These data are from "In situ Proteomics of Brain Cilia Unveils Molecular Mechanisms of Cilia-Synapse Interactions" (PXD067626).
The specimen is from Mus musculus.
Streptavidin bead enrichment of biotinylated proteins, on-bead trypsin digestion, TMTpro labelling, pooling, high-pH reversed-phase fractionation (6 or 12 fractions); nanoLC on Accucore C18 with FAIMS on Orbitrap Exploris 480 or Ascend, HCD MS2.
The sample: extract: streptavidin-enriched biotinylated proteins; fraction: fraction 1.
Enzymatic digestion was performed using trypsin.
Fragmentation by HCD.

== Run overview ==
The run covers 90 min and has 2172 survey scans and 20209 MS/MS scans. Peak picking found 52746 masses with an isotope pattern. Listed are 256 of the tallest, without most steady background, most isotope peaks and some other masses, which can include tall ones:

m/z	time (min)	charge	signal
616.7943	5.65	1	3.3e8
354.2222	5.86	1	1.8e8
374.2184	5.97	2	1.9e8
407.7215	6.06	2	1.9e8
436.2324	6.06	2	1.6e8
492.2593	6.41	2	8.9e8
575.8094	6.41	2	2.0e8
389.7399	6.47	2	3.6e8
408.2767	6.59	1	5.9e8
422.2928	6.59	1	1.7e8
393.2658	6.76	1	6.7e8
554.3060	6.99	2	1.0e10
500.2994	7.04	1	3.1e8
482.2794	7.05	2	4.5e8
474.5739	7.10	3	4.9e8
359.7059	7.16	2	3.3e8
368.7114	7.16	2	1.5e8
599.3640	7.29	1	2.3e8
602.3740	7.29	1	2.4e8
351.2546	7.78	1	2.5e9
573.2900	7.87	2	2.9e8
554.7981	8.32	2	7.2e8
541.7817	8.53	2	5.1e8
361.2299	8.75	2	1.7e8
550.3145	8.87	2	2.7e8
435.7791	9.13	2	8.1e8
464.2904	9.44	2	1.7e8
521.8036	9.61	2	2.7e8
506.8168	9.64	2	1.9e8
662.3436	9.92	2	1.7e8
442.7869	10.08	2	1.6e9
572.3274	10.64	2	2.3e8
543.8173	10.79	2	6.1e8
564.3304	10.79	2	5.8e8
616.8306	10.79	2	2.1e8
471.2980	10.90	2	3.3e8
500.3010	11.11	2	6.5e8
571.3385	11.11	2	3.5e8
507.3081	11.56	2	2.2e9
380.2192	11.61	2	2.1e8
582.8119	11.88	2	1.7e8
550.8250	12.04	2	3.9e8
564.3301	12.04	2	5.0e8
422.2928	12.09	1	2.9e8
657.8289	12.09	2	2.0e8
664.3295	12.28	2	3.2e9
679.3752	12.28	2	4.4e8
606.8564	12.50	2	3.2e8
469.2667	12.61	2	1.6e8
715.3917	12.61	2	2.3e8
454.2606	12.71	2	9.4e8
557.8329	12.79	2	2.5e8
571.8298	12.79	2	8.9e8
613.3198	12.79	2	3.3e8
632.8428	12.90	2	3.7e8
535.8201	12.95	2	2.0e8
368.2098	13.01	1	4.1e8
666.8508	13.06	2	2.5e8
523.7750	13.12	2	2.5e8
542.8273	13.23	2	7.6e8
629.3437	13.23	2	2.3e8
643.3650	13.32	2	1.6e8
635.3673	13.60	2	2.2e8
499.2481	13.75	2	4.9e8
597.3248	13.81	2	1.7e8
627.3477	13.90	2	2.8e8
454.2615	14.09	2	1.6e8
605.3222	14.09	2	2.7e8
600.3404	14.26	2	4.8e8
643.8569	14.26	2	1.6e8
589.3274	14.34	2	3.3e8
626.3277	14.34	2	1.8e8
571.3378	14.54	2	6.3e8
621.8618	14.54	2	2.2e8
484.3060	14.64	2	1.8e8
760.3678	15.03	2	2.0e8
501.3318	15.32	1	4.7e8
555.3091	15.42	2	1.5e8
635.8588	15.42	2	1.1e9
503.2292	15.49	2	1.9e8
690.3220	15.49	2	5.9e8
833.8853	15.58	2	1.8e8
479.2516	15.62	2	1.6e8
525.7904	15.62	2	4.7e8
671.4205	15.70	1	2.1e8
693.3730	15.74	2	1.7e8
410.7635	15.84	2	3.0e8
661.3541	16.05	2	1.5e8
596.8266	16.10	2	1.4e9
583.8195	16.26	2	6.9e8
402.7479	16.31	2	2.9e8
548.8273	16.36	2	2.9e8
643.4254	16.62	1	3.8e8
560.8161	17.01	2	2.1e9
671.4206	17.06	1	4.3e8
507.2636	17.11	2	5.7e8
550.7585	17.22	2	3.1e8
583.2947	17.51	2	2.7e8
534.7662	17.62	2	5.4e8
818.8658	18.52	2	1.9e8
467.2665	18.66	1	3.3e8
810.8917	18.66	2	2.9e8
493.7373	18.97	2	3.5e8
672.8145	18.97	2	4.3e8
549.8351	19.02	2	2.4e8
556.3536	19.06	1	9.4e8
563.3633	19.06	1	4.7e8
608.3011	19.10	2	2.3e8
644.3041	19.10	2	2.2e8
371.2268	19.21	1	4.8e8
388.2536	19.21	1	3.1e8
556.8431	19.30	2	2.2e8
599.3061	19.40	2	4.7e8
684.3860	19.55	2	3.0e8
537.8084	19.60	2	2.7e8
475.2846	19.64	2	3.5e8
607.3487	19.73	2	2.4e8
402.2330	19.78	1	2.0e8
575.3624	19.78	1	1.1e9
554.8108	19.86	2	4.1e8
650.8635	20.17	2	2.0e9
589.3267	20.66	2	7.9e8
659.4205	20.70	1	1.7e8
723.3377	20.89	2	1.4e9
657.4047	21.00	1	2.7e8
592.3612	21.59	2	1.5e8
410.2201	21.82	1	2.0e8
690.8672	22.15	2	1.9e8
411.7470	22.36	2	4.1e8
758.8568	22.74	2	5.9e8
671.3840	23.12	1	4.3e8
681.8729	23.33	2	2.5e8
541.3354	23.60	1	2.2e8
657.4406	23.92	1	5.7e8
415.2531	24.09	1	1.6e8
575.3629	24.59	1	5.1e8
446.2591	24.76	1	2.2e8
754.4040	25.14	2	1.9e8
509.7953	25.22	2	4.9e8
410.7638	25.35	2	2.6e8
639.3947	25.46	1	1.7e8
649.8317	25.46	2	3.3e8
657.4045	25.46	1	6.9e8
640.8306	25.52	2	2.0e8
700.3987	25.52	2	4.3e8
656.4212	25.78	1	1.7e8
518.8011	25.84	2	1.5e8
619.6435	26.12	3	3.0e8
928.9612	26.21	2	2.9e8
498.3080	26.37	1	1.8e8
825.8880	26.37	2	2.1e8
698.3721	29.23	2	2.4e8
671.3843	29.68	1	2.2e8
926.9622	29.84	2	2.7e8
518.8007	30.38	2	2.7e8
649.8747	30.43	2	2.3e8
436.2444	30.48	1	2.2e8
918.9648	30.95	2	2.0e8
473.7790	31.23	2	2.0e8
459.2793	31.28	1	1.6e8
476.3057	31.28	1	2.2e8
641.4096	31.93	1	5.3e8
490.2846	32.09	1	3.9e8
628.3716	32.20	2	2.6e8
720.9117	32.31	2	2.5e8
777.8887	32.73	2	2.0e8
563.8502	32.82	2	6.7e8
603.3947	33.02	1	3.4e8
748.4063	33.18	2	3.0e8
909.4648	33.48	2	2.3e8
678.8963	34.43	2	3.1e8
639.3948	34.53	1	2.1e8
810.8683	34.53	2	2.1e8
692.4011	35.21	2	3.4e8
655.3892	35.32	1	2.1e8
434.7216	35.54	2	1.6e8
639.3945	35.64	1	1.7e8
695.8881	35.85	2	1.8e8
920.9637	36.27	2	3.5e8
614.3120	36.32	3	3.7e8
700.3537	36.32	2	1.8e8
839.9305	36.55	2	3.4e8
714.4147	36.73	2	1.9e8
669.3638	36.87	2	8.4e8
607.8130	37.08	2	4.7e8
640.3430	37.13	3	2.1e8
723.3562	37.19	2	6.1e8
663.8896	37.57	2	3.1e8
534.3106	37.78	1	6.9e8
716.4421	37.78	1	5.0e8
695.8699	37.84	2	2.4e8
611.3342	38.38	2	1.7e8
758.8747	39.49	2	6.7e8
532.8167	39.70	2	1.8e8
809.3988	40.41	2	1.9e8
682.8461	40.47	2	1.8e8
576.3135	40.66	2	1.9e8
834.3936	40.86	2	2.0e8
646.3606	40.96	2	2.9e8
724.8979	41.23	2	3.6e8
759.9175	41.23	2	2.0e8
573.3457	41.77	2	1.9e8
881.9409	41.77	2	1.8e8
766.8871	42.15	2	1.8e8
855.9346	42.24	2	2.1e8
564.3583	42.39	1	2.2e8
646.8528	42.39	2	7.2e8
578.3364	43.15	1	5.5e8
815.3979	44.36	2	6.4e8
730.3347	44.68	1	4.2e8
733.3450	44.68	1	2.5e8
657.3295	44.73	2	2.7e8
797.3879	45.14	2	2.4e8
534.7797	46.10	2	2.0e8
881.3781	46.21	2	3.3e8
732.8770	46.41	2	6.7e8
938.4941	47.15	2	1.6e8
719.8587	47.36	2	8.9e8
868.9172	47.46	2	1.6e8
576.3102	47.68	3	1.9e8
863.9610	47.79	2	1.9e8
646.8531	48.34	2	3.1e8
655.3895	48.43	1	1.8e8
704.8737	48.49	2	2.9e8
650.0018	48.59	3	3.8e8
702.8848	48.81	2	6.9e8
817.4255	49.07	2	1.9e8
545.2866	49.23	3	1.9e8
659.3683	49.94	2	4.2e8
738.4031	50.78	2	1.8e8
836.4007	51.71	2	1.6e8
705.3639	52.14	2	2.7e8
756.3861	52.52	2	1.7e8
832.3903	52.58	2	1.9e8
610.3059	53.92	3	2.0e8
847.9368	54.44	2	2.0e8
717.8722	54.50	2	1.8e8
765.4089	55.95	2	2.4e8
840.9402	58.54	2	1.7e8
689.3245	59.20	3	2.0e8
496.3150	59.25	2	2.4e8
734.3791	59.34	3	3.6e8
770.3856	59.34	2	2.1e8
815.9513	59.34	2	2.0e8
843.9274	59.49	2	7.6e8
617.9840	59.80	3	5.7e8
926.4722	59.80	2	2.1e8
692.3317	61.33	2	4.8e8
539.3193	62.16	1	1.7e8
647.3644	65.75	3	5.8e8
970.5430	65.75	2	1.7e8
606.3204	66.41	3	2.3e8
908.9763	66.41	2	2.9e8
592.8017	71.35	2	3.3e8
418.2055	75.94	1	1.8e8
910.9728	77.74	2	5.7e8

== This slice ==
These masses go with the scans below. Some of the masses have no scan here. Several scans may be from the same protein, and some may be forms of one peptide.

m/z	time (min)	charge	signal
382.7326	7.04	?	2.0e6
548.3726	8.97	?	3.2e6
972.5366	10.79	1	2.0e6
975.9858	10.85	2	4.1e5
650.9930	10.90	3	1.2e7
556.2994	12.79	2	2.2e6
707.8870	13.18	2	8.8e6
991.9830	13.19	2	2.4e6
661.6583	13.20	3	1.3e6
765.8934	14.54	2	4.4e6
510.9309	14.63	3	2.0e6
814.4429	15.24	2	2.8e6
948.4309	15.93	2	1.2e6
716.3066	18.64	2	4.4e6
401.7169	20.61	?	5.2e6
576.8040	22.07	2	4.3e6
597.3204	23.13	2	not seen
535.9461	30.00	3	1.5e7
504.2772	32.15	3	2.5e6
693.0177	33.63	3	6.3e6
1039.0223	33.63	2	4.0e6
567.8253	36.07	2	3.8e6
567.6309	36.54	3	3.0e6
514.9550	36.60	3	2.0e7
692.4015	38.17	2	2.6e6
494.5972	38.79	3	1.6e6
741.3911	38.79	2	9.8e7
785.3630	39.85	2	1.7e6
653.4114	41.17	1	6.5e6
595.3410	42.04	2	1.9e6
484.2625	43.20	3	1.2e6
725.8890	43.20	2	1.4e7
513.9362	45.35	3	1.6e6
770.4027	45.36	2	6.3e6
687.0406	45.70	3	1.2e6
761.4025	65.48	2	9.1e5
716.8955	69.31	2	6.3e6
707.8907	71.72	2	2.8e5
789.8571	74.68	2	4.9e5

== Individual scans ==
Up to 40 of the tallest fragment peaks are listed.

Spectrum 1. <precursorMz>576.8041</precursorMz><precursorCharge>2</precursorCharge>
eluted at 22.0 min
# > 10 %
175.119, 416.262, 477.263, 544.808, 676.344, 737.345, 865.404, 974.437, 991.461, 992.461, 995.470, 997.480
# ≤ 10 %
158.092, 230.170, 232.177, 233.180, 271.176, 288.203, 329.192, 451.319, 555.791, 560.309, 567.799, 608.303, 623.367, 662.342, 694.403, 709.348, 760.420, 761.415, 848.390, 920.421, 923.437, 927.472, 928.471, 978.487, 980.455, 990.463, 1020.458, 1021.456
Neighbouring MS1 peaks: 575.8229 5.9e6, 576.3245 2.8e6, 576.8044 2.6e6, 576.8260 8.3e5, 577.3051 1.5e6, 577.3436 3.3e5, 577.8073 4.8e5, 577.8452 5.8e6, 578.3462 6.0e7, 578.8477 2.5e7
Leading candidate: (+304.21)-GDMEQIR
Chance of being right: 0.98
Source protein: Dedicator of cytokinesis protein 3 (Dock3, Q8CIQ7)
Fragment annotation:
175.12: y1
288.20: y2
416.26: y3
676.34: y5
477.26: b2
608.30: b3
737.35: b4
865.40: b5
978.49: b6
158.09: y1-NH3
271.18: y2-NH3
709.35: a4
567.80: precursor-H2O^2+

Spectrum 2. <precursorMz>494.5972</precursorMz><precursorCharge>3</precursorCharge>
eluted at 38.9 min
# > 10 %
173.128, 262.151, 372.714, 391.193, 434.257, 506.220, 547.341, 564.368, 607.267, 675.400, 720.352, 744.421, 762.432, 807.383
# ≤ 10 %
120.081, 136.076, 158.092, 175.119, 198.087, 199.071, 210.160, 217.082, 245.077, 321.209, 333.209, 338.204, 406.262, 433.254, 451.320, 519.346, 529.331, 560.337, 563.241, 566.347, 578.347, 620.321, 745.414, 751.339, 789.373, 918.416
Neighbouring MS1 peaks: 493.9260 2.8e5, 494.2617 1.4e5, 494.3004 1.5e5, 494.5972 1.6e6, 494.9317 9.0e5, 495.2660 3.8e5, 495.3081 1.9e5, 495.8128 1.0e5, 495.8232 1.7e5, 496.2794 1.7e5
Leading candidate: (+304.21)-EIQSITDESR
Chance of being right: 0.99
Source protein: Solute carrier family 12 member 5 (Slc12a5, Q91V14)
Fragment annotation:
175.12: y1
262.15: y2
391.19: y3
506.22: y4
607.27: y5
720.35: y6
807.38: y7
434.26: b1
547.34: b2
675.40: b3
762.43: b4
158.09: y1-NH3
789.37: y7-H2O
918.42: y8-NH3
529.33: b2-H2O
744.42: b4-H2O
406.26: a1
519.35: a2
199.07: internal TD-H2O
217.08: internal TD
245.08: internal DE

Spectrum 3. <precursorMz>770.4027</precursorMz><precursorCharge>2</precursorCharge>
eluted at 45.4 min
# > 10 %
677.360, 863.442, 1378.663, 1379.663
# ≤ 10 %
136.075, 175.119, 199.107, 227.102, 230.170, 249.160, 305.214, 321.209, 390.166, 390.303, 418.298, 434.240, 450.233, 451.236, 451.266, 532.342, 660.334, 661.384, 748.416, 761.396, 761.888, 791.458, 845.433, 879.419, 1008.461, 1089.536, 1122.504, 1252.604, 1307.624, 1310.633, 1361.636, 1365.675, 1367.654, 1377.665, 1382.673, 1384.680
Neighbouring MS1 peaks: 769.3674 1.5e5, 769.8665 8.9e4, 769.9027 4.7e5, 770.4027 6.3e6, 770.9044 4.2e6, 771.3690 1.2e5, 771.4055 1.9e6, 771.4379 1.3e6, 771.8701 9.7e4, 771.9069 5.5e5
Leading candidate: (+304.21)-INESDPEYLR
Chance of being right: 0.99
Source protein: Gamma-adducin (Add3, Q9QYB5)
Fragment annotation:
175.12: y1
451.27: y3
677.36: y5
879.42: y7
1008.46: y8
1122.50: y9
418.30: b1
532.34: b2
661.38: b3
748.42: b4
863.44: b5
1089.54: b7
1252.60: b8
1365.68: b9
434.24: y3-NH3
660.33: y5-NH3
845.43: b5-H2O
390.30: a1
761.40: precursor-H2O^2+
761.89: precursor-NH3^2+
199.11: internal PE-CO
227.10: internal PE
390.17: internal PEY
136.08: immonium Y
305.21: intact tag

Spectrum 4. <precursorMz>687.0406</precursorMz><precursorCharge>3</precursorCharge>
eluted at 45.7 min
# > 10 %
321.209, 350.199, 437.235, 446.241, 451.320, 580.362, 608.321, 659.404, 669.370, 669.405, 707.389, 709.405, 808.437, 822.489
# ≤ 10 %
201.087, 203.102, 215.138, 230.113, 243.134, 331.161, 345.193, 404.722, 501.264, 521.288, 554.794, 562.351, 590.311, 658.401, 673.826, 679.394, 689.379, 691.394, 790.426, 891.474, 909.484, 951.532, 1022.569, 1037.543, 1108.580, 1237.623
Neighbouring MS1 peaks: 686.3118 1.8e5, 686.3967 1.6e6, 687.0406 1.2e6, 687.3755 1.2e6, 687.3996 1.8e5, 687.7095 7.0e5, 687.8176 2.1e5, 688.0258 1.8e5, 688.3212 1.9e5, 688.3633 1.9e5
Leading candidate: (+304.21)-SESVTTQAELEEK(+304.21)
Chance of being right: 0.99
Source protein: Magnesium transporter NIPA1 (Nipa1, Q8BHK1)
Fragment annotation:
451.32: y1
580.36: y2
709.41: y3
822.49: y4
951.53: y5
1022.57: y6
521.29: b2
608.32: b3
707.39: b4
808.44: b5
909.48: b6
1037.54: b7
1108.58: b8
1237.62: b9
562.35: y2-H2O
691.39: y3-H2O
590.31: b3-H2O
689.38: b4-H2O
790.43: b5-H2O
891.47: b6-H2O
679.39: a4
201.09: internal AE
203.10: internal TT
215.14: internal EL-CO
230.11: internal TQ
243.13: internal EL
331.16: internal TTQ

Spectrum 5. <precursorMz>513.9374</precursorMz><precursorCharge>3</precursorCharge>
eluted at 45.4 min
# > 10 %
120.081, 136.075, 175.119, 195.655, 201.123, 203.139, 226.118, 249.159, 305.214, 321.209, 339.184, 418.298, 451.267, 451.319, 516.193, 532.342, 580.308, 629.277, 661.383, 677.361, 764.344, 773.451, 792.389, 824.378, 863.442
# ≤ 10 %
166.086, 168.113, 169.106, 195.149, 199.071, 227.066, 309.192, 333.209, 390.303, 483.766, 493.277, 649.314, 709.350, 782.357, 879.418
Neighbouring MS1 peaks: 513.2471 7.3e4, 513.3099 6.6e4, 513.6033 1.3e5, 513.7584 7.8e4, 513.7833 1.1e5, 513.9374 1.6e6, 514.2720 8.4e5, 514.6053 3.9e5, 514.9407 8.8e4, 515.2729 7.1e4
Same neutral mass as scan 3, at another charge and at about the same time. Recurring here: scan 3's b1, b2, b3, b5, y1, y3, y5 and y7.
Leading candidate: (+304.21)-INESDPEYLR
Chance of being right: 0.99
Source protein: Gamma-adducin (Add3, Q9QYB5)
Fragment annotation:
175.12: y1
451.27: y3
580.31: y4
677.36: y5
339.18: y5^2+
792.39: y6
879.42: y7
418.30: b1
532.34: b2
661.38: b3
863.44: b5
390.30: a1
136.08: immonium Y
305.21: intact tag

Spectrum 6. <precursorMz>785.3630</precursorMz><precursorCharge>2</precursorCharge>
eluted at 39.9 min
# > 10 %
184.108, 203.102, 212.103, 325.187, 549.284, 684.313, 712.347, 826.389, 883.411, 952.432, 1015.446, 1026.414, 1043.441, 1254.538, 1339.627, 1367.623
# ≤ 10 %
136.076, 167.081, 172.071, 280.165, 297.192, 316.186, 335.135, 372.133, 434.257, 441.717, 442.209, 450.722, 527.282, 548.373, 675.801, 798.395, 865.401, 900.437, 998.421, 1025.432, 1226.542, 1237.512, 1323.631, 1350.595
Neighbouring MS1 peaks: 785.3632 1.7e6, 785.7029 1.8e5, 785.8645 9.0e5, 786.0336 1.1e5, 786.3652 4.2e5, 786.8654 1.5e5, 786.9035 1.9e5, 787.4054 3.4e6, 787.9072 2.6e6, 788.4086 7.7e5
Leading candidate: (+304.21)-EDYNGC(+57.02)PNIPS
Chance of being right: 0.99
Source protein: Dedicator of cytokinesis protein 3 (Dock3, Q8CIQ7)
Fragment annotation:
203.10: y2
316.19: y3
527.28: y5
434.26: b1
549.28: b2
712.35: b3
826.39: b4
883.41: b5
1043.44: b6
1254.54: b8
1367.62: b9
865.40: b5-H2O
1025.43: b6-H2O
1026.41: b6-NH3
1237.51: b8-NH3
1350.60: b9-NH3
798.40: a4
1015.45: a6
1226.54: a8
1339.63: a9
172.07: internal NG
184.11: internal PN-CO
212.10: internal PN
325.19: internal PNI
335.14: internal YNG
372.13: internal C(+57.02)PN
136.08: immonium Y

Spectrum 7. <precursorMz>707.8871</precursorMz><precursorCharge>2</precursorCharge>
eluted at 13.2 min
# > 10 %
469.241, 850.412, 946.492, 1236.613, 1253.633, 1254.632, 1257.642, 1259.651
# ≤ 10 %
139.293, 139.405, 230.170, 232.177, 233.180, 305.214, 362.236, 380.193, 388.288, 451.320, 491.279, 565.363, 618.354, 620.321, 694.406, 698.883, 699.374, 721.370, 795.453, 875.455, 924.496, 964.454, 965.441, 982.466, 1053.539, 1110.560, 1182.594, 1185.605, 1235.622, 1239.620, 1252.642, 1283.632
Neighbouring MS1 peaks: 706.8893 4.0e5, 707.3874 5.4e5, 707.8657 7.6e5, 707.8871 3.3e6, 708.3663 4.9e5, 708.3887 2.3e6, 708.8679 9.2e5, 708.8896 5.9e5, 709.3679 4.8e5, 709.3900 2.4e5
Leading candidate: (+304.21)-GEETENK(+304.21)
Chance of being right: 0.99
Source protein: Dedicator of cytokinesis protein 3 (Dock3, Q8CIQ7)
Fragment annotation:
451.32: y1
565.36: y2
694.41: y3
795.45: y4
924.50: y5
1053.54: y6
362.24: b1
491.28: b2
620.32: b3
721.37: b4
850.41: b5
964.45: b6
698.88: precursor-H2O^2+
699.37: precursor-NH3^2+
305.21: intact tag

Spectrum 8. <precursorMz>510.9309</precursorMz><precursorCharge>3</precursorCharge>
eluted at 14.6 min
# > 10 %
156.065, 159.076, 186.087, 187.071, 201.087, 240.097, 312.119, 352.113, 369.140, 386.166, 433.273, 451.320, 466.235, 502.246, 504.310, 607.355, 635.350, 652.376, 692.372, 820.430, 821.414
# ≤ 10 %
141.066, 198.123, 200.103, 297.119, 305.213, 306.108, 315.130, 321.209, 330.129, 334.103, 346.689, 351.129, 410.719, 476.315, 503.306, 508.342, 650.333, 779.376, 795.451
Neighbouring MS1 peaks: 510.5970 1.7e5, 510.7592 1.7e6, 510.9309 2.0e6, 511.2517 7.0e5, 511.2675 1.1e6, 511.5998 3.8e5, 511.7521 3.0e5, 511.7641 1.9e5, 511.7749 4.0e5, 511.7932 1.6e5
Leading candidate: (+304.21)-SEEEEDGK(+304.21)
Chance of being right: 0.90
Source protein: DNA topoisomerase 1 (Top1, Q04750)
Fragment annotation:
451.32: y1
508.34: y2
650.33: b3
779.38: b4
305.21: intact tag

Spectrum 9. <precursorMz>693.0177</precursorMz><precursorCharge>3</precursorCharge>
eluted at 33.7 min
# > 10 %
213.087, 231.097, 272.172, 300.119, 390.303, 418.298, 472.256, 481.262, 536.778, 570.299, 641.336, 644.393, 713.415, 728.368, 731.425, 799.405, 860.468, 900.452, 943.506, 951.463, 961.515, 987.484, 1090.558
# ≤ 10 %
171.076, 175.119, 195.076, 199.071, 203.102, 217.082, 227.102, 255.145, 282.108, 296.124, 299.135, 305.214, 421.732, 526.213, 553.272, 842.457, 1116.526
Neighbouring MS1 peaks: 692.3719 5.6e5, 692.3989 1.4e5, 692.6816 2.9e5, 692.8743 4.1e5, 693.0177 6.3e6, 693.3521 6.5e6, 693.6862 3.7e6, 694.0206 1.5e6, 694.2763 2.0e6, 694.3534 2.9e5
Leading candidate: (+304.21)-IPESETESTASAPNSPR
Chance of being right: 0.99
Source protein: Son of sevenless homolog 1 (Sos1, Q62245)
Fragment annotation:
175.12: y1
272.17: y2
570.30: y5
641.34: y6
728.37: y7
799.41: y8
900.45: y9
987.48: y10
1116.53: y11
418.30: b1
644.39: b3
731.43: b4
860.47: b5
961.52: b6
1090.56: b7
255.15: y2-NH3
553.27: y5-NH3
713.42: b4-H2O
842.46: b5-H2O
943.51: b6-H2O
390.30: a1
199.07: internal ES-H2O
203.10: internal ET-CO
213.09: internal ET-H2O
217.08: internal ES
227.10: internal PE
231.10: internal ET
299.14: internal PNS
305.21: intact tag

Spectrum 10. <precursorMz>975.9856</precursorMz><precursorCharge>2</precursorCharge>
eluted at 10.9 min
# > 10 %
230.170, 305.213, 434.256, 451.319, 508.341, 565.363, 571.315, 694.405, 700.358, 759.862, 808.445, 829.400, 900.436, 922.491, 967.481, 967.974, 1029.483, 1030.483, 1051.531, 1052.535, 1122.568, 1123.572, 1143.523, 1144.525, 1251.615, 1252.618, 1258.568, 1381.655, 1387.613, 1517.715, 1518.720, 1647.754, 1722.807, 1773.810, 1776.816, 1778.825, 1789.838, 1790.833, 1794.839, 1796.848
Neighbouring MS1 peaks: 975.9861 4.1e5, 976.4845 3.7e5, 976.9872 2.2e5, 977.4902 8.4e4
Leading candidate: (+304.21)-EHEEAENNEGGK(+304.21)
Chance of being right: 0.99
Source protein: Solute carrier family 12 member 5 (Slc12a5, Q91V14)
Fragment annotation:
451.32: y1
508.34: y2
565.36: y3
694.41: y4
808.45: y5
922.49: y6
1051.53: y7
1122.57: y8
1251.62: y9
1517.72: y11
434.26: b1
571.32: b2
700.36: b3
829.40: b4
900.44: b5
1029.48: b6
1143.52: b7
967.48: precursor-NH3^2+
305.21: intact tag
967.97: precursor-NH3^2+ 13C
1030.48: b6 13C
1052.54: y7 13C
1144.53: b7 13C
1252.62: y9 13C

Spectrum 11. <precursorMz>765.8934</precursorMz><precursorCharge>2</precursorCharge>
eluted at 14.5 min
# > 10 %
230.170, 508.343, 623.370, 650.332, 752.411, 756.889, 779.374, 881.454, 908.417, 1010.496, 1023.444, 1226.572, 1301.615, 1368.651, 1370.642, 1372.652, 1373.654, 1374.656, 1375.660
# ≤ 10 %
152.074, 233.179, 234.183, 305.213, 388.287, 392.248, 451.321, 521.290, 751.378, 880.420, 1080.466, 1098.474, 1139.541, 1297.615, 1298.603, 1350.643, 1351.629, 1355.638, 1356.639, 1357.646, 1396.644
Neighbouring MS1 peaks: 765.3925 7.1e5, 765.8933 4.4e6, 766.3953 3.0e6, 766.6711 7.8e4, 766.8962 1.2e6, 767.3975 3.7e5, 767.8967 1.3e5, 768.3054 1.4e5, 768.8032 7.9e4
Same neutral mass as scan 8, at another charge and at about the same time. The peaks in common include that scan's b3, b4, y1 and y2.
Leading candidate: (+304.21)-SEEEEDGK(+304.21)
Chance of being right: 0.99
Source protein: DNA topoisomerase 1 (Top1, Q04750)
Fragment annotation:
451.32: y1
508.34: y2
623.37: y3
752.41: y4
881.45: y5
1010.50: y6
1139.54: y7
392.25: b1
521.29: b2
650.33: b3
779.37: b4
908.42: b5
1023.44: b6
1080.47: b7
751.38: a4
880.42: a5
756.89: precursor-H2O^2+
305.21: intact tag

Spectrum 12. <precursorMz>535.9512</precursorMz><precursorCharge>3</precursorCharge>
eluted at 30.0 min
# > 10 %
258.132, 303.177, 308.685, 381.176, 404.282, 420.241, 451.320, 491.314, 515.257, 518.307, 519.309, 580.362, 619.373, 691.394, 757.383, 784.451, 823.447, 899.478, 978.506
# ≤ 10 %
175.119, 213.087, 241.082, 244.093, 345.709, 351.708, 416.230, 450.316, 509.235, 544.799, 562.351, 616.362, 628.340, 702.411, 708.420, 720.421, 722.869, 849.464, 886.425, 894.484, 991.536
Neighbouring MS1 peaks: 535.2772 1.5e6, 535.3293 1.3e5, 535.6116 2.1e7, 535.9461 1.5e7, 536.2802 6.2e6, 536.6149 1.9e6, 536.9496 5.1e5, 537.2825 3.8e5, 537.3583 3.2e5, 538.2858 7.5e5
Leading candidate: (+304.21)-VSQTEEIPDQR
Chance of being right: 0.99
Source protein: Calmodulin-regulated spectrin-associated protein 1 (Camsap1, A2AHC3)
Fragment annotation:
175.12: y1
303.18: y2
515.26: y4
258.13: y4^2+
628.34: y5
757.38: y6
886.43: y7
404.28: b1
491.31: b2
619.37: b3
720.42: b4
849.46: b5
978.51: b6
702.41: b4-H2O
Probably co-isolated: (+304.21)-DVPPADQEK(+304.21), charge 3, m/z 536.30; its peaks: y1 451.32, b2 519.31, y2 580.36, b3 616.36, y3 708.42, b5 784.45, y4 823.45, y5 894.48, b6 899.48, y6 991.54

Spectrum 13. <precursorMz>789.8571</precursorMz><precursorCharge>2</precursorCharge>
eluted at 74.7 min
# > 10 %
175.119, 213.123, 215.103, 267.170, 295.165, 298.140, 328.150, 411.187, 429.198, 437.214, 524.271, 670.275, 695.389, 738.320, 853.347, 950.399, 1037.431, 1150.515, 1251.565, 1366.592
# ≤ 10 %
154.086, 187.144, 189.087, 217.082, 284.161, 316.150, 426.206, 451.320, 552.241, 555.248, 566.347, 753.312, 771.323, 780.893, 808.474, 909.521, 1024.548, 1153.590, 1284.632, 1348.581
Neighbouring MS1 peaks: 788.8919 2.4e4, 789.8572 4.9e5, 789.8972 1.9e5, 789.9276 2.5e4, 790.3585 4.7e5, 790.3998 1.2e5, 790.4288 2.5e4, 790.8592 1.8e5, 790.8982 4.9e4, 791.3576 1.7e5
Leading candidate: (+42.01)-AVDTLSPDWDFDR
Chance of being right: 0.99
Source protein: WASH complex subunit 4 (Washc4, Q3UMB9)
Fragment annotation:
175.12: y1
437.21: y3
552.24: y4
738.32: y5
853.35: y6
950.40: y7
1037.43: y8
1150.52: y9
1251.57: y10
1366.59: y11
213.12: b2
328.15: b3
429.20: b4
1348.58: y11-H2O
411.19: b4-H2O
524.27: b5-H2O
189.09: internal DT-CO
215.10: internal VD
217.08: internal DT
298.14: internal VDT-H2O
316.15: internal VDT

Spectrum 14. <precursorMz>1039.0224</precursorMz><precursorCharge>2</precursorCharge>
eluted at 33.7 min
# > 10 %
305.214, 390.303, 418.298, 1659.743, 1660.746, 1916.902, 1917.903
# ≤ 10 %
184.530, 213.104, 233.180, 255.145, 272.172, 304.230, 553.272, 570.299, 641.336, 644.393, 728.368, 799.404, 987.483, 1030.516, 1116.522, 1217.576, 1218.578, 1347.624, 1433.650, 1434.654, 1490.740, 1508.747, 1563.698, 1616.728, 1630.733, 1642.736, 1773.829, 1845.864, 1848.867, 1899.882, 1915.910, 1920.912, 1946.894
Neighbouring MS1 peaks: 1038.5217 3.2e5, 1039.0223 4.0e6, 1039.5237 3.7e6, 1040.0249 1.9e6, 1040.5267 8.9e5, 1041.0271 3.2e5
The same neutral mass as scan 9, at another charge and at about the same time. Recurring here: that scan's b3, y2, y5, y6, y7, y8, y10 and y11.
Leading candidate: (+304.21)-IPESETESTASAPNSPR
Chance of being right: 0.99
Source protein: Son of sevenless homolog 1 (Sos1, Q62245)
Fragment annotation:
272.17: y2
570.30: y5
641.34: y6
728.37: y7
799.40: y8
987.48: y10
1116.52: y11
1217.58: y12
1433.65: y14
1659.74: y16
418.30: b1
644.39: b3
255.15: y2-NH3
553.27: y5-NH3
390.30: a1
1030.52: precursor-NH3^2+
305.21: intact tag

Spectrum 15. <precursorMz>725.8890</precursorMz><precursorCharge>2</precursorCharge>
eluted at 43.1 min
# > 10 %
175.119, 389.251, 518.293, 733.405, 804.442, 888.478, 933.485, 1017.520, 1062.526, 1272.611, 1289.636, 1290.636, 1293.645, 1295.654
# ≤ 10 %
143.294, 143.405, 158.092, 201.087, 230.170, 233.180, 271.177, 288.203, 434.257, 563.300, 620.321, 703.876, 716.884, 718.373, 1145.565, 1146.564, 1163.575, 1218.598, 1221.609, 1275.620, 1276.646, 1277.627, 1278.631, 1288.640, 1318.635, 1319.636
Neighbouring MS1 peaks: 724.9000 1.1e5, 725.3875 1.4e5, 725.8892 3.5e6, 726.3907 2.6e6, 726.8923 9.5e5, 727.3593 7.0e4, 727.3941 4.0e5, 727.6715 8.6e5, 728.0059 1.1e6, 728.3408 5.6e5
Leading candidate: (+304.21)-EEGLAEETLR
Chance of being right: 0.99
Source protein: WASH complex subunit 4 (Washc4, Q3UMB9)
Fragment annotation:
175.12: y1
288.20: y2
389.25: y3
518.29: y4
718.37: y6
888.48: y8
1017.52: y9
434.26: b1
563.30: b2
620.32: b3
733.41: b4
804.44: b5
933.49: b6
1062.53: b7
1163.58: b8
158.09: y1-NH3
271.18: y2-NH3
1145.57: b8-H2O
716.88: precursor-H2O^2+
1146.56: b8-H2O 13C

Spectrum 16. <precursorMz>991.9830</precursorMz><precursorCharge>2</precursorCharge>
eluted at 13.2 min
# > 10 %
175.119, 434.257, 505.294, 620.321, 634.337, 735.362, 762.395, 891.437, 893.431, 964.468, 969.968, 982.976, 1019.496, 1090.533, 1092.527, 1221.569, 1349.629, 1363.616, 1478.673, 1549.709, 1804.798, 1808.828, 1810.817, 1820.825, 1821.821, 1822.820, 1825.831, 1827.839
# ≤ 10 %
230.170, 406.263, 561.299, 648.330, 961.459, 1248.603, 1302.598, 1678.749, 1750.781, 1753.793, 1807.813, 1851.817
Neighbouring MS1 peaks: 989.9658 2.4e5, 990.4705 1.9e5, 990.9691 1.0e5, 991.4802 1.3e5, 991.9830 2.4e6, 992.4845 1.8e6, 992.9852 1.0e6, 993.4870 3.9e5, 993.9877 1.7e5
Leading candidate: (+304.21)-EAEQEQAGTSSGVTER
Chance of being right: 0.99
Source protein: Ubiquitin carboxyl-terminal hydrolase 11 (Usp11, Q99K46)
Fragment annotation:
175.12: y1
561.30: y5
648.33: y6
735.36: y7
893.43: y9
964.47: y10
1092.53: y11
1221.57: y12
1349.63: y13
1478.67: y14
1549.71: y15
434.26: b1
505.29: b2
634.34: b3
762.40: b4
891.44: b5
1019.50: b6
1090.53: b7
1248.60: b9
406.26: a1
982.98: precursor-H2O^2+

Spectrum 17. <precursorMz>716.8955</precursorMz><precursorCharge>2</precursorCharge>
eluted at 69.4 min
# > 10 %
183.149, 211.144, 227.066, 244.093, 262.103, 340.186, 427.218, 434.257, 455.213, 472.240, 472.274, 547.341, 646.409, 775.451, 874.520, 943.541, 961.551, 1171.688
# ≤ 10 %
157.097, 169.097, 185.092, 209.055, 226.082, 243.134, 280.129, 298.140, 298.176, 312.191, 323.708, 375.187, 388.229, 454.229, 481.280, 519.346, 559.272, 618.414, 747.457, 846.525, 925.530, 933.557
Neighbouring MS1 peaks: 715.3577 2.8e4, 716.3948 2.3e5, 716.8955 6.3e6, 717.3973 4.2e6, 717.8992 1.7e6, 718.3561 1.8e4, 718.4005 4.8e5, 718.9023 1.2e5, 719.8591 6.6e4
Leading candidate: (+304.21)-ELVEVSPLEN
Chance of being right: 0.99
Source protein: Dedicator of cytokinesis protein 3 (Dock3, Q8CIQ7)
Fragment annotation:
262.10: y2
375.19: y3
472.24: y4
559.27: y5
434.26: b1
547.34: b2
646.41: b3
775.45: b4
874.52: b5
961.55: b6
1171.69: b8
244.09: y2-H2O
454.23: y4-H2O
455.21: y4-NH3
943.54: b6-H2O
519.35: a2
618.41: a3
747.46: a4
846.53: a5
933.56: a6
157.10: internal SP-CO
183.15: internal PL-CO
185.09: internal SP
211.14: internal PL
243.13: internal LE
298.18: internal SPL
340.19: internal PLE
427.22: internal SPLE

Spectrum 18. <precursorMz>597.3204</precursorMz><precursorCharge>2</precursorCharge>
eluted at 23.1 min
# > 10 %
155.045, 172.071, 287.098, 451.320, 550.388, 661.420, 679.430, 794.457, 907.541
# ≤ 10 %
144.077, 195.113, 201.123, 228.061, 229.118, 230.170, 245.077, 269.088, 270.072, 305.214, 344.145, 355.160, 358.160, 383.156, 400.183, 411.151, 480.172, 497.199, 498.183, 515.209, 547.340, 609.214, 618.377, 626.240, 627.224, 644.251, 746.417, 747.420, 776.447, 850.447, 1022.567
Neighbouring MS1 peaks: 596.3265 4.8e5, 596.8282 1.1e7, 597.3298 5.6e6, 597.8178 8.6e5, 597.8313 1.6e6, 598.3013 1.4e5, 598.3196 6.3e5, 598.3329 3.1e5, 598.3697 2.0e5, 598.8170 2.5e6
Leading candidate: NGDLDEVK(+304.21)
Chance of being right: 0.99
Source protein: Myotrophin (Mtpn, P62774)
Fragment annotation:
451.32: y1
550.39: y2
679.43: y3
794.46: y4
907.54: y5
1022.57: y6
172.07: b2
287.10: b3
400.18: b4
515.21: b5
644.25: b6
661.42: y3-H2O
776.45: y4-H2O
155.05: b2-NH3
269.09: b3-H2O
270.07: b3-NH3
383.16: b4-NH3
497.20: b5-H2O
498.18: b5-NH3
626.24: b6-H2O
627.22: b6-NH3
144.08: a2
201.12: internal DL-CO
229.12: internal DL
245.08: internal DE
344.15: internal DLD
358.16: internal LDE
305.21: intact tag

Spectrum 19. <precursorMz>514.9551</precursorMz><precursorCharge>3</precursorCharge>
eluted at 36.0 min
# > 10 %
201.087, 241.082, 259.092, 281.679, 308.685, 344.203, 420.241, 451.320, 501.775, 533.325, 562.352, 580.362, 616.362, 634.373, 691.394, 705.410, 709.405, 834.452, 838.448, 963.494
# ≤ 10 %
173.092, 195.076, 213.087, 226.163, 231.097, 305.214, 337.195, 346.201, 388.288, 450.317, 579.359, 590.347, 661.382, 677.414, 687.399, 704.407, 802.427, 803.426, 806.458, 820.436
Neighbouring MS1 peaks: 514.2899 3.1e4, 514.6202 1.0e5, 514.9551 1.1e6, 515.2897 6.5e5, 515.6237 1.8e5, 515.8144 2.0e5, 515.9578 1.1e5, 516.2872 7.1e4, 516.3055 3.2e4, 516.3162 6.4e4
Leading candidate: (+304.21)-DITAEEEK(+304.21)
Chance of being right: 0.99
Source protein: Pantothenate kinase 2, mitochondrial (Pank2, Q7M753)
Fragment annotation:
451.32: y1
226.16: y1^2+
580.36: y2
709.41: y3
838.45: y4
420.24: b1
533.33: b2
634.37: b3
705.41: b4
834.45: b5
963.49: b6
562.35: y2-H2O
281.68: y2-H2O^2+
691.39: y3-H2O
346.20: y3-H2O^2+
820.44: y4-H2O
616.36: b3-H2O
687.40: b4-H2O
677.41: a4
806.46: a5
173.09: internal TA
201.09: internal AE
231.10: internal EE-CO
241.08: internal EE-H2O
259.09: internal EE
305.21: intact tag

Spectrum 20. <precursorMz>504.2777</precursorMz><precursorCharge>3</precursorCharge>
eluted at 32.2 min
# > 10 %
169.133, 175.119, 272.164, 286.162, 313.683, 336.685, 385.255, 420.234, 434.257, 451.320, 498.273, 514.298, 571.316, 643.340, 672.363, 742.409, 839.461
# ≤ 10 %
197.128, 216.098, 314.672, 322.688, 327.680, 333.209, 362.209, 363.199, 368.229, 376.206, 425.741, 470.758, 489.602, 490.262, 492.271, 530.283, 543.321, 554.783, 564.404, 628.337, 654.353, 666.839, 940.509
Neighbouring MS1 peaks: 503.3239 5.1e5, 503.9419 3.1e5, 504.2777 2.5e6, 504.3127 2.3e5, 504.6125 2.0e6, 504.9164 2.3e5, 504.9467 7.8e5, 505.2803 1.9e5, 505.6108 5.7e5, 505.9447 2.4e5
Leading candidate: (+304.21)-EHTPVEEPLR
Chance of being right: 0.99
Source protein: Calmodulin-regulated spectrin-associated protein 1 (Camsap1, A2AHC3)
Fragment annotation:
175.12: y1
385.26: y3
514.30: y4
643.34: y5
742.41: y6
839.46: y7
420.23: y7^2+
940.51: y8
470.76: y8^2+
434.26: b1
571.32: b2
286.16: b2^2+
672.36: b3
336.69: b3^2+
368.23: y3-NH3
363.20: y6-NH3^2+
530.28: y9-H2O^2+
654.35: b3-H2O
327.68: b3-H2O^2+
376.21: b4-H2O^2+
425.74: b5-H2O^2+
490.26: b6-H2O^2+
554.78: b7-H2O^2+
543.32: a2
498.27: precursor-H2O^3+
169.13: internal PV-CO
197.13: internal PV

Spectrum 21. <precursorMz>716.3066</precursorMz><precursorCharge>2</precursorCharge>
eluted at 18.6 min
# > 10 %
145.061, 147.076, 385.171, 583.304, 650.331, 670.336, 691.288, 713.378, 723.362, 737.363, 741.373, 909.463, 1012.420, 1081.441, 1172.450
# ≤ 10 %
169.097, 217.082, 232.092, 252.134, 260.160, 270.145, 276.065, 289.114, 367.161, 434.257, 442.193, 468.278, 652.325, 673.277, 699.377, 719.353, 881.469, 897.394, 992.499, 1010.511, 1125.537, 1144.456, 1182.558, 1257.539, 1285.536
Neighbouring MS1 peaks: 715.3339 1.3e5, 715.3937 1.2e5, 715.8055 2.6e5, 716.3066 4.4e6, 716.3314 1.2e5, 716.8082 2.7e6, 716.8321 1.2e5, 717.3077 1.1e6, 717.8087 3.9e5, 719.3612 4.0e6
Leading candidate: (+304.21)-ESESC(+57.02)DC(+57.02)LQ
Chance of being right: 0.99
Source protein: Tubulin beta-2A chain (Tubb2a, Q7TMM9) (or a close relative)
Fragment annotation:
147.08: y1
260.16: y2
434.26: b1
650.33: b3
737.36: b4
897.39: b5
1012.42: b6
1172.45: b7
1285.54: b8
719.35: b4-H2O
1144.46: a7
1257.54: a8

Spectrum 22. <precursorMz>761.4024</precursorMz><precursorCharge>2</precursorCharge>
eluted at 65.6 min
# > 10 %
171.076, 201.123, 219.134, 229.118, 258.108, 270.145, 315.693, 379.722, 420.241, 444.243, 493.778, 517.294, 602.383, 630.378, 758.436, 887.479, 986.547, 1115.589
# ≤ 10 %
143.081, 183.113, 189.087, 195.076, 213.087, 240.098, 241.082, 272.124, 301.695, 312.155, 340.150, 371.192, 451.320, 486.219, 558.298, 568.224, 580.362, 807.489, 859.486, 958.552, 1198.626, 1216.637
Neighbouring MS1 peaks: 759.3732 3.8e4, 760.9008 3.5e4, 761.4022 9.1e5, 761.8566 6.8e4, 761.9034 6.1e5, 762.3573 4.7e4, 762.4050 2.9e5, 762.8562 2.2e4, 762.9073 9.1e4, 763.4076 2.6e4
Leading candidate: (+304.21)-DPIQEVETSTV
Chance of being right: 0.99
Source protein: Transmembrane protein 169 (Tmem169, Q8BG50)
Fragment annotation:
219.13: y2
420.24: b1
517.29: b2
630.38: b3
758.44: b4
887.48: b5
986.55: b6
1115.59: b7
1216.64: b8
201.12: y2-H2O
1198.63: b8-H2O
602.38: a3
859.49: a5
958.55: a6
171.08: internal TS-H2O
189.09: internal TS
229.12: internal EV
240.10: internal QE-H2O
258.11: internal QE
371.19: internal IQE
486.22: internal QEVE

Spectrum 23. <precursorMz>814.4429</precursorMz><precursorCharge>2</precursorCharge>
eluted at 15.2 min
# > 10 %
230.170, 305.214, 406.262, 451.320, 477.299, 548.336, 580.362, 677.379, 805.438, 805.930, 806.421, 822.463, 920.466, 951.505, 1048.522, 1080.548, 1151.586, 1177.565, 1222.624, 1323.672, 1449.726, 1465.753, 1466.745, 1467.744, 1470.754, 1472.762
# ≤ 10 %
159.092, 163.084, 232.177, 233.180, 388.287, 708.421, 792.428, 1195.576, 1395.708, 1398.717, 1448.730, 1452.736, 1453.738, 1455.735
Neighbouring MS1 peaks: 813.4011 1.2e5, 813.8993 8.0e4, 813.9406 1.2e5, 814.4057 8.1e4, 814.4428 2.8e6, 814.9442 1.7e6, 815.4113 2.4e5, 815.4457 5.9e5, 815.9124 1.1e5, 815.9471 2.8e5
Leading candidate: (+304.21)-TAAEENQEK(+304.21)
Chance of being right: 0.99
Source protein: WASH complex subunit 4 (Washc4, Q3UMB9)
Fragment annotation:
451.32: y1
580.36: y2
708.42: y3
822.46: y4
951.51: y5
1080.55: y6
1151.59: y7
1222.62: y8
406.26: b1
477.30: b2
548.34: b3
677.38: b4
806.42: b5
920.47: b6
1048.52: b7
1177.57: b8
805.44: precursor-H2O^2+
805.93: precursor-NH3^2+
305.21: intact tag

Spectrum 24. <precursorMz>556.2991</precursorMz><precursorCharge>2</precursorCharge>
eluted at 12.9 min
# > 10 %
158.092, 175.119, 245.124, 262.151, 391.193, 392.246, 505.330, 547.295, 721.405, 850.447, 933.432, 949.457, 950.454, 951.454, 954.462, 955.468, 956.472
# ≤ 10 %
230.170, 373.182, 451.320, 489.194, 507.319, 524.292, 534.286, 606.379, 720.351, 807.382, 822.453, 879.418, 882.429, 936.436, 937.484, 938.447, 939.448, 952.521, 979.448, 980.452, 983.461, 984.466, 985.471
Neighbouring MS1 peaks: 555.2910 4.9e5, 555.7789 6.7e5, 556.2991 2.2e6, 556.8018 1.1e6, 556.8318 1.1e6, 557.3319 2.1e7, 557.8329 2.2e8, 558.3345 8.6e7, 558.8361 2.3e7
Against scan 2, the neutral mass is about 370.19 Da lighter. The peaks in common include that scan's y1, y2, y3 and y6. Moved by the same mass: scan 2's b4 to 392.25 (b1 here).
Leading candidate: (+304.21)-SITDESR
Chance of being right: 0.99
Source protein: Solute carrier family 12 member 5 (Slc12a5, Q91V14)
Fragment annotation:
175.12: y1
262.15: y2
391.19: y3
720.35: y6
392.25: b1
505.33: b2
606.38: b3
721.41: b4
850.45: b5
937.48: b6
158.09: y1-NH3
245.12: y2-NH3
373.18: y3-H2O
489.19: y4-NH3
822.45: a5
547.30: precursor-H2O^2+

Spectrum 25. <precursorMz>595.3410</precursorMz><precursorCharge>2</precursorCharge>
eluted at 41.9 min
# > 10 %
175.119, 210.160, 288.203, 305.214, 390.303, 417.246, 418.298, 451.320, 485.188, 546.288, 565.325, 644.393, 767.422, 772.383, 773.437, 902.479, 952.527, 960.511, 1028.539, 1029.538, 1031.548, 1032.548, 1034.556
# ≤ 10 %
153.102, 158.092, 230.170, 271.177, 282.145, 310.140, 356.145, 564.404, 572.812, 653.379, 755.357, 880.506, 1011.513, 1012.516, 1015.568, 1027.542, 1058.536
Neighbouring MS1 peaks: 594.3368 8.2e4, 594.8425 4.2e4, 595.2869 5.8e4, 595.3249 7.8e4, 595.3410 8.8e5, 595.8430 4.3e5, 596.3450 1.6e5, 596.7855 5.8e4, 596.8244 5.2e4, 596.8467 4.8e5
Leading candidate: (+304.21)-IPEEEIR
Chance of being right: 0.95
Source protein: Endophilin-A3 (Sh3gl3, Q62421) (or a close relative)
Fragment annotation:
175.12: y1
288.20: y2
417.25: y3
546.29: y4
772.38: y6
418.30: b1
644.39: b3
773.44: b4
902.48: b5
1015.57: b6
158.09: y1-NH3
271.18: y2-NH3
755.36: y6-NH3
390.30: a1
356.15: internal PEE
485.19: internal PEEE
305.21: intact tag

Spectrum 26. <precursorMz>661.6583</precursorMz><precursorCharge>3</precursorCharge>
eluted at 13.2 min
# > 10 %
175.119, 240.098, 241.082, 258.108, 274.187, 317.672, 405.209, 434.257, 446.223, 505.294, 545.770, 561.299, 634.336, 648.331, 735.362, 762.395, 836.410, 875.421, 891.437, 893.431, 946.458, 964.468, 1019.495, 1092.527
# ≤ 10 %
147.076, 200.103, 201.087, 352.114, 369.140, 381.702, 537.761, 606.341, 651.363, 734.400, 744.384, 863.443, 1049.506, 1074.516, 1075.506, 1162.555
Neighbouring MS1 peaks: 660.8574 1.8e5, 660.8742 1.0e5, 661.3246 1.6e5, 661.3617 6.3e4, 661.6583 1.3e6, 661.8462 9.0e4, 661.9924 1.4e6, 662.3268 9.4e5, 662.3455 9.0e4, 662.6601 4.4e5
The same neutral mass as scan 16, at another charge and at about the same time. Shared peaks include scan 16's b6, y1, y5, y6, y7, y9, y10 and y11.
Leading candidate: (+304.21)-EAEQEQAGTSSGVTER
Chance of being right: 0.99
Source protein: Ubiquitin carboxyl-terminal hydrolase 11 (Usp11, Q99K46)
Fragment annotation:
175.12: y1
405.21: y3
561.30: y5
648.33: y6
735.36: y7
836.41: y8
893.43: y9
964.47: y10
1092.53: y11
434.26: b1
505.29: b2
634.34: b3
762.40: b4
891.44: b5
1019.50: b6
875.42: y9-H2O
946.46: y10-H2O
1074.52: y11-H2O
1075.51: y11-NH3
537.76: y11-H2O^2+
744.38: b4-H2O
606.34: a3
734.40: a4
863.44: a5
200.10: internal QA
201.09: internal AE
240.10: internal EQ-H2O
258.11: internal EQ

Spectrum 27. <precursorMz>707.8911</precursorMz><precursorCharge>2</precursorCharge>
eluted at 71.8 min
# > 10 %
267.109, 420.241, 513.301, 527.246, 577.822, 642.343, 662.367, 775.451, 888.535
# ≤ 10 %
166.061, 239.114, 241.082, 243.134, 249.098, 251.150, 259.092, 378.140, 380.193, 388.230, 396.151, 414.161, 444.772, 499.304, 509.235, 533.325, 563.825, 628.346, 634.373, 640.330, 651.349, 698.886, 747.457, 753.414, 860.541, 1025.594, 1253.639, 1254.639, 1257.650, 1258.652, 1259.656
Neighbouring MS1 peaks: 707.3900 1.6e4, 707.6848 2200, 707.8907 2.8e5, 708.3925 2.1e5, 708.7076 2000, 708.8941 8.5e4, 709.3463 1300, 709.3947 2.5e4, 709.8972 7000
Leading candidate: (+304.21)-DIEIIHEEL
Chance of being right: 0.99
Source protein: Obg-like ATPase 1 (Ola1, Q9CZ30)
Fragment annotation:
527.25: y4
640.33: y5
753.41: y6
420.24: b1
533.33: b2
662.37: b3
775.45: b4
888.54: b5
1025.59: b6
513.30: b6^2+
577.82: b7^2+
642.34: b8^2+
243.13: y2-H2O
509.24: y4-H2O
634.37: a3
747.46: a4
860.54: a5
698.89: precursor-H2O^2+
239.11: internal HE-CO
241.08: internal EE-H2O
249.10: internal HE-H2O
251.15: internal IH
259.09: internal EE
267.11: internal HE
378.14: internal HEE-H2O
380.19: internal IHE
396.15: internal HEE

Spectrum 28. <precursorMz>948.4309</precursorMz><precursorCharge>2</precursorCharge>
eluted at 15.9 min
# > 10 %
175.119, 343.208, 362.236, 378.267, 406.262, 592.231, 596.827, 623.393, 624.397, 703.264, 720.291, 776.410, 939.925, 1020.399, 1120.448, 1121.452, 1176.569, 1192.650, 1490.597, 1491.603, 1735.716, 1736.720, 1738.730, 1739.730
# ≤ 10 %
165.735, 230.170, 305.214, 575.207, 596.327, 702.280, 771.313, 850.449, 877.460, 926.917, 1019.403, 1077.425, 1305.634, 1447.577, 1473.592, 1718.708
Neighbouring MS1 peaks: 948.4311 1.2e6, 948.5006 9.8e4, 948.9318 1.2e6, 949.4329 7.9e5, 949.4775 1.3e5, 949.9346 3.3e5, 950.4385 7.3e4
Leading candidate: (+304.21)-TPGTDTPSDQPC(+57.02)C(+57.02)R
Chance of being right: 0.90
Source protein: a variant or close relative of Endophilin-A3 (Sh3gl3, Q62421)
Fragment annotation:
175.12: y1
592.23: y4
720.29: y5
1019.40: y8
1120.45: y9
1490.60: y13
406.26: b1
776.41: b5
877.46: b6
1176.57: b9
575.21: y4-NH3
703.26: y5-NH3
378.27: a1
939.93: precursor-NH3^2+
305.21: intact tag
1020.40: y8 13C

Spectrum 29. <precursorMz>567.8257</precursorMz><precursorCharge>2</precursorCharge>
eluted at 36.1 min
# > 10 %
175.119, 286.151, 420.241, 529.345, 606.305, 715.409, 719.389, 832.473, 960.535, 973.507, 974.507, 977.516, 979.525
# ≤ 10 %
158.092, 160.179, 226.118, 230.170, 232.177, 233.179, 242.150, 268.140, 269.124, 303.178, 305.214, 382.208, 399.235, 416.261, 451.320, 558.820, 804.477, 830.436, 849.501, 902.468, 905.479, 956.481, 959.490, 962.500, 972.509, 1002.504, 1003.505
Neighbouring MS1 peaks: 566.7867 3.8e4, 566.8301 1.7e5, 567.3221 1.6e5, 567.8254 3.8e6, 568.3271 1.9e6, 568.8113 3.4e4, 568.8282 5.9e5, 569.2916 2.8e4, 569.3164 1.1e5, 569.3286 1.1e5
Leading candidate: (+304.21)-DADLLQR
Chance of being right: 0.99
Source protein: Son of sevenless homolog 1 (Sos1, Q62245)
Fragment annotation:
175.12: y1
303.18: y2
416.26: y3
529.35: y4
715.41: y6
420.24: b1
606.31: b3
719.39: b4
832.47: b5
960.54: b6
158.09: y1-NH3
286.15: y2-NH3
399.24: y3-NH3
804.48: a5
558.82: precursor-H2O^2+
242.15: internal LQ
305.21: intact tag

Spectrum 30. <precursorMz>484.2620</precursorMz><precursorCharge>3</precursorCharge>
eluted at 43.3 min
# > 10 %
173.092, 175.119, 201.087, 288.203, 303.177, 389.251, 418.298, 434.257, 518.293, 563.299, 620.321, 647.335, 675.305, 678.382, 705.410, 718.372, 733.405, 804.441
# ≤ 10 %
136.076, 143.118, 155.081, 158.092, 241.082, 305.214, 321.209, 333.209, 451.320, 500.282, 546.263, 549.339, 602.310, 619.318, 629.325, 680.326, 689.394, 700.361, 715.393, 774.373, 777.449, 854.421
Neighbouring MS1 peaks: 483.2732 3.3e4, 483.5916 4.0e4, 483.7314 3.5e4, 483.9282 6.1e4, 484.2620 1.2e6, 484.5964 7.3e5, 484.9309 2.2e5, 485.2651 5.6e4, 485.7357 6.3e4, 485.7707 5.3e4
Same neutral mass as scan 15, at another charge and at about the same time. Recurring here: scan 15's b3, b4, b5, y1, y2, y3, y4 and y6.
Leading candidate: (+304.21)-EEGLAEETLR
Chance of being right: 0.99
Source protein: WASH complex subunit 4 (Washc4, Q3UMB9)
Fragment annotation:
175.12: y1
288.20: y2
389.25: y3
518.29: y4
647.34: y5
718.37: y6
434.26: b1
563.30: b2
620.32: b3
733.41: b4
804.44: b5
158.09: y1-NH3
500.28: y4-H2O
629.33: y5-H2O
700.36: y6-H2O
602.31: b3-H2O
715.39: b4-H2O
705.41: a4
173.09: internal AE-CO
201.09: internal AE
305.21: intact tag
Probably co-isolated: (+304.21)-LMEVEQDQR, charge 3, m/z 484.59; its peaks: y2 303.18, y4 546.26, b2 549.34, y5 675.31, b3 678.38, y6 774.37, b4 777.45

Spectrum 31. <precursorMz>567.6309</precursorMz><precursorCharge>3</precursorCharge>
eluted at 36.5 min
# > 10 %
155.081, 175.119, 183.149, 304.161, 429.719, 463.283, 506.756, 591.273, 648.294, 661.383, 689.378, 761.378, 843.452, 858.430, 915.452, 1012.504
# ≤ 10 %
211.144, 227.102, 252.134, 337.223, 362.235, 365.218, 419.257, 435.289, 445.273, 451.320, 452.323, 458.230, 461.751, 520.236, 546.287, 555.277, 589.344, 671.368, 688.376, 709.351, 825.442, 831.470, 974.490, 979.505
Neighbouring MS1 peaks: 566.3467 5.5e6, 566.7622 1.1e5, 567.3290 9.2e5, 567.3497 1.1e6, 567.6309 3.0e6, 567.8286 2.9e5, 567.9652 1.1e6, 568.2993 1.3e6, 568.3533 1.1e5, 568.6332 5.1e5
Leading candidate: (+304.21)-GTPEPGPLGATDER
Chance of being right: 0.99
Source protein: Aspartyl aminopeptidase (Dnpep, Q9Z2W0)
Fragment annotation:
175.12: y1
304.16: y2
520.24: y4
591.27: y5
648.29: y6
761.38: y7
858.43: y8
429.72: y8^2+
915.45: y9
458.23: y9^2+
1012.50: y10
506.76: y10^2+
362.24: b1
463.28: b2
689.38: b4
843.45: b6
445.27: b2-H2O
671.37: b4-H2O
825.44: b6-H2O
435.29: a2
661.38: a4
155.08: internal PG
183.15: internal PL-CO
211.14: internal PL
227.10: internal PE
252.13: internal PGP
365.22: internal PGPL
555.28: internal PLGATD

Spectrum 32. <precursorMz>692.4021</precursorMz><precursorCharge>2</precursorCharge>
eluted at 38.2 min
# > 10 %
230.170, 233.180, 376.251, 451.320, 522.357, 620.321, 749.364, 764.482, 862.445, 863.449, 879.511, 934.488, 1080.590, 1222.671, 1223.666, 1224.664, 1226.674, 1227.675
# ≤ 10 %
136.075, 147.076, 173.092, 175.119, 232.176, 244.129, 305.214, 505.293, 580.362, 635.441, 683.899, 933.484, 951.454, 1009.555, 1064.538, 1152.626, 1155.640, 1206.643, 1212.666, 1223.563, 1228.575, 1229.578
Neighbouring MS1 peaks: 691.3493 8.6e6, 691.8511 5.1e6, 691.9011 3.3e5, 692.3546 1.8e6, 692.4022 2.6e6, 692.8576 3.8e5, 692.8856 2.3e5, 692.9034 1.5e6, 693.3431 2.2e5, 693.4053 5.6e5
Leading candidate: (+304.21)-AEDELAK(+304.21)
Chance of being right: 0.99
Source protein: Calmodulin-regulated spectrin-associated protein 1 (Camsap1, A2AHC3)
Fragment annotation:
451.32: y1
522.36: y2
635.44: y3
764.48: y4
879.51: y5
376.25: b1
505.29: b2
620.32: b3
749.36: b4
862.45: b5
933.48: b6
305.21: intact tag

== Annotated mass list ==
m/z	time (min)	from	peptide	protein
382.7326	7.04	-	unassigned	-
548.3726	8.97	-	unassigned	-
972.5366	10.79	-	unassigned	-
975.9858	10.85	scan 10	(+304.21)-EHEEAENNEGGK(+304.21)	Slc12a5
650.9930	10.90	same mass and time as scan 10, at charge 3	(+304.21)-EHEEAENNEGGK(+304.21)	Slc12a5
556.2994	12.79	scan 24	(+304.21)-SITDESR	Slc12a5
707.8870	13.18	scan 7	(+304.21)-GEETENK(+304.21)	Dock3
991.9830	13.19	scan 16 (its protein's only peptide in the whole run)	(+304.21)-EAEQEQAGTSSGVTER	Usp11 (rests on one peptide)
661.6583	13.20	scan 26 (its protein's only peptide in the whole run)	(+304.21)-EAEQEQAGTSSGVTER	Usp11 (rests on one peptide)
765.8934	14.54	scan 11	(+304.21)-SEEEEDGK(+304.21)	Top1
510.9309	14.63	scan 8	(+304.21)-SEEEEDGK(+304.21)	Top1
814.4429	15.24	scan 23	(+304.21)-TAAEENQEK(+304.21)	Washc4
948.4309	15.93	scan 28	(+304.21)-TPGTDTPSDQPC(+57.02)C(+57.02)R	a variant or close relative of Sh3gl3
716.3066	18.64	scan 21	(+304.21)-ESESC(+57.02)DC(+57.02)LQ	Tubb2a (or a close relative)
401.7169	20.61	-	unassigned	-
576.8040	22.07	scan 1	(+304.21)-GDMEQIR	Dock3
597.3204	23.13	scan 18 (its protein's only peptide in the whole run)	NGDLDEVK(+304.21)	Mtpn (rests on one peptide)
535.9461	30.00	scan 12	(+304.21)-VSQTEEIPDQR	Camsap1
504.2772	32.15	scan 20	(+304.21)-EHTPVEEPLR	Camsap1
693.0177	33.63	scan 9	(+304.21)-IPESETESTASAPNSPR	Sos1
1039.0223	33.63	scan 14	(+304.21)-IPESETESTASAPNSPR	Sos1
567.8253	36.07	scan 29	(+304.21)-DADLLQR	Sos1
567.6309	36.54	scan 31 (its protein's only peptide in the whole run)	(+304.21)-GTPEPGPLGATDER	Dnpep (rests on one peptide)
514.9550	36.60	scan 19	(+304.21)-DITAEEEK(+304.21)	Pank2
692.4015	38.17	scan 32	(+304.21)-AEDELAK(+304.21)	Camsap1
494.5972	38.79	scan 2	(+304.21)-EIQSITDESR	Slc12a5
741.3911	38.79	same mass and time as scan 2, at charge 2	(+304.21)-EIQSITDESR	Slc12a5
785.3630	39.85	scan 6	(+304.21)-EDYNGC(+57.02)PNIPS	Dock3
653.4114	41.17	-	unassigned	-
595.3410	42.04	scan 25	(+304.21)-IPEEEIR	Sh3gl3 (or a close relative)
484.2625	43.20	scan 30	(+304.21)-EEGLAEETLR	Washc4
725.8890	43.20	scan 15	(+304.21)-EEGLAEETLR	Washc4
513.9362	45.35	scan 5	(+304.21)-INESDPEYLR	Add3
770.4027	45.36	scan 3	(+304.21)-INESDPEYLR	Add3
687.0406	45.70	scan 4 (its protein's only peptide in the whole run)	(+304.21)-SESVTTQAELEEK(+304.21)	Nipa1 (rests on one peptide)
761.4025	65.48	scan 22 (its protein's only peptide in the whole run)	(+304.21)-DPIQEVETSTV	Tmem169 (rests on one peptide)
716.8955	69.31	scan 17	(+304.21)-ELVEVSPLEN	Dock3
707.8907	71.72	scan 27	(+304.21)-DIEIIHEEL	Ola1
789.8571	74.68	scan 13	(+42.01)-AVDTLSPDWDFDR	Washc4

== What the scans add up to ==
- Scans 1, 6, 7 and 17: 4 peptides of Dedicator of cytokinesis protein 3 (Dock3, Q8CIQ7). These scans cover residues 386-392, 570-580, 1206-1212 and 1497-1506 of its 2027 residues.
- Scans 2, 10 and 24: 3 peptides of Solute carrier family 12 member 5 (Slc12a5, Q91V14). These scans cover residues 100-111 and 952-961 of its 1138 residues.
- Scans 9, 14 and 29: 2 peptides of Son of sevenless homolog 1 (Sos1, Q62245). These scans cover residues 707-713 and 1068-1084 of its 1319 residues.
- Scans 12, 20 and 32: 3 peptides of Calmodulin-regulated spectrin-associated protein 1 (Camsap1, A2AHC3). These scans cover residues 430-440, 1200-1209 and 1260-1266 of its 1581 residues.
- Scans 13, 15, 23 and 30: 3 peptides of WASH complex subunit 4 (Washc4, Q3UMB9). These scans cover residues 2-14, 959-968 and 1139-1147 of its 1173 residues.
- Scans 25 and 28: 2 peptides of Endophilin-A3 (Sh3gl3, Q62421) or of its close relatives.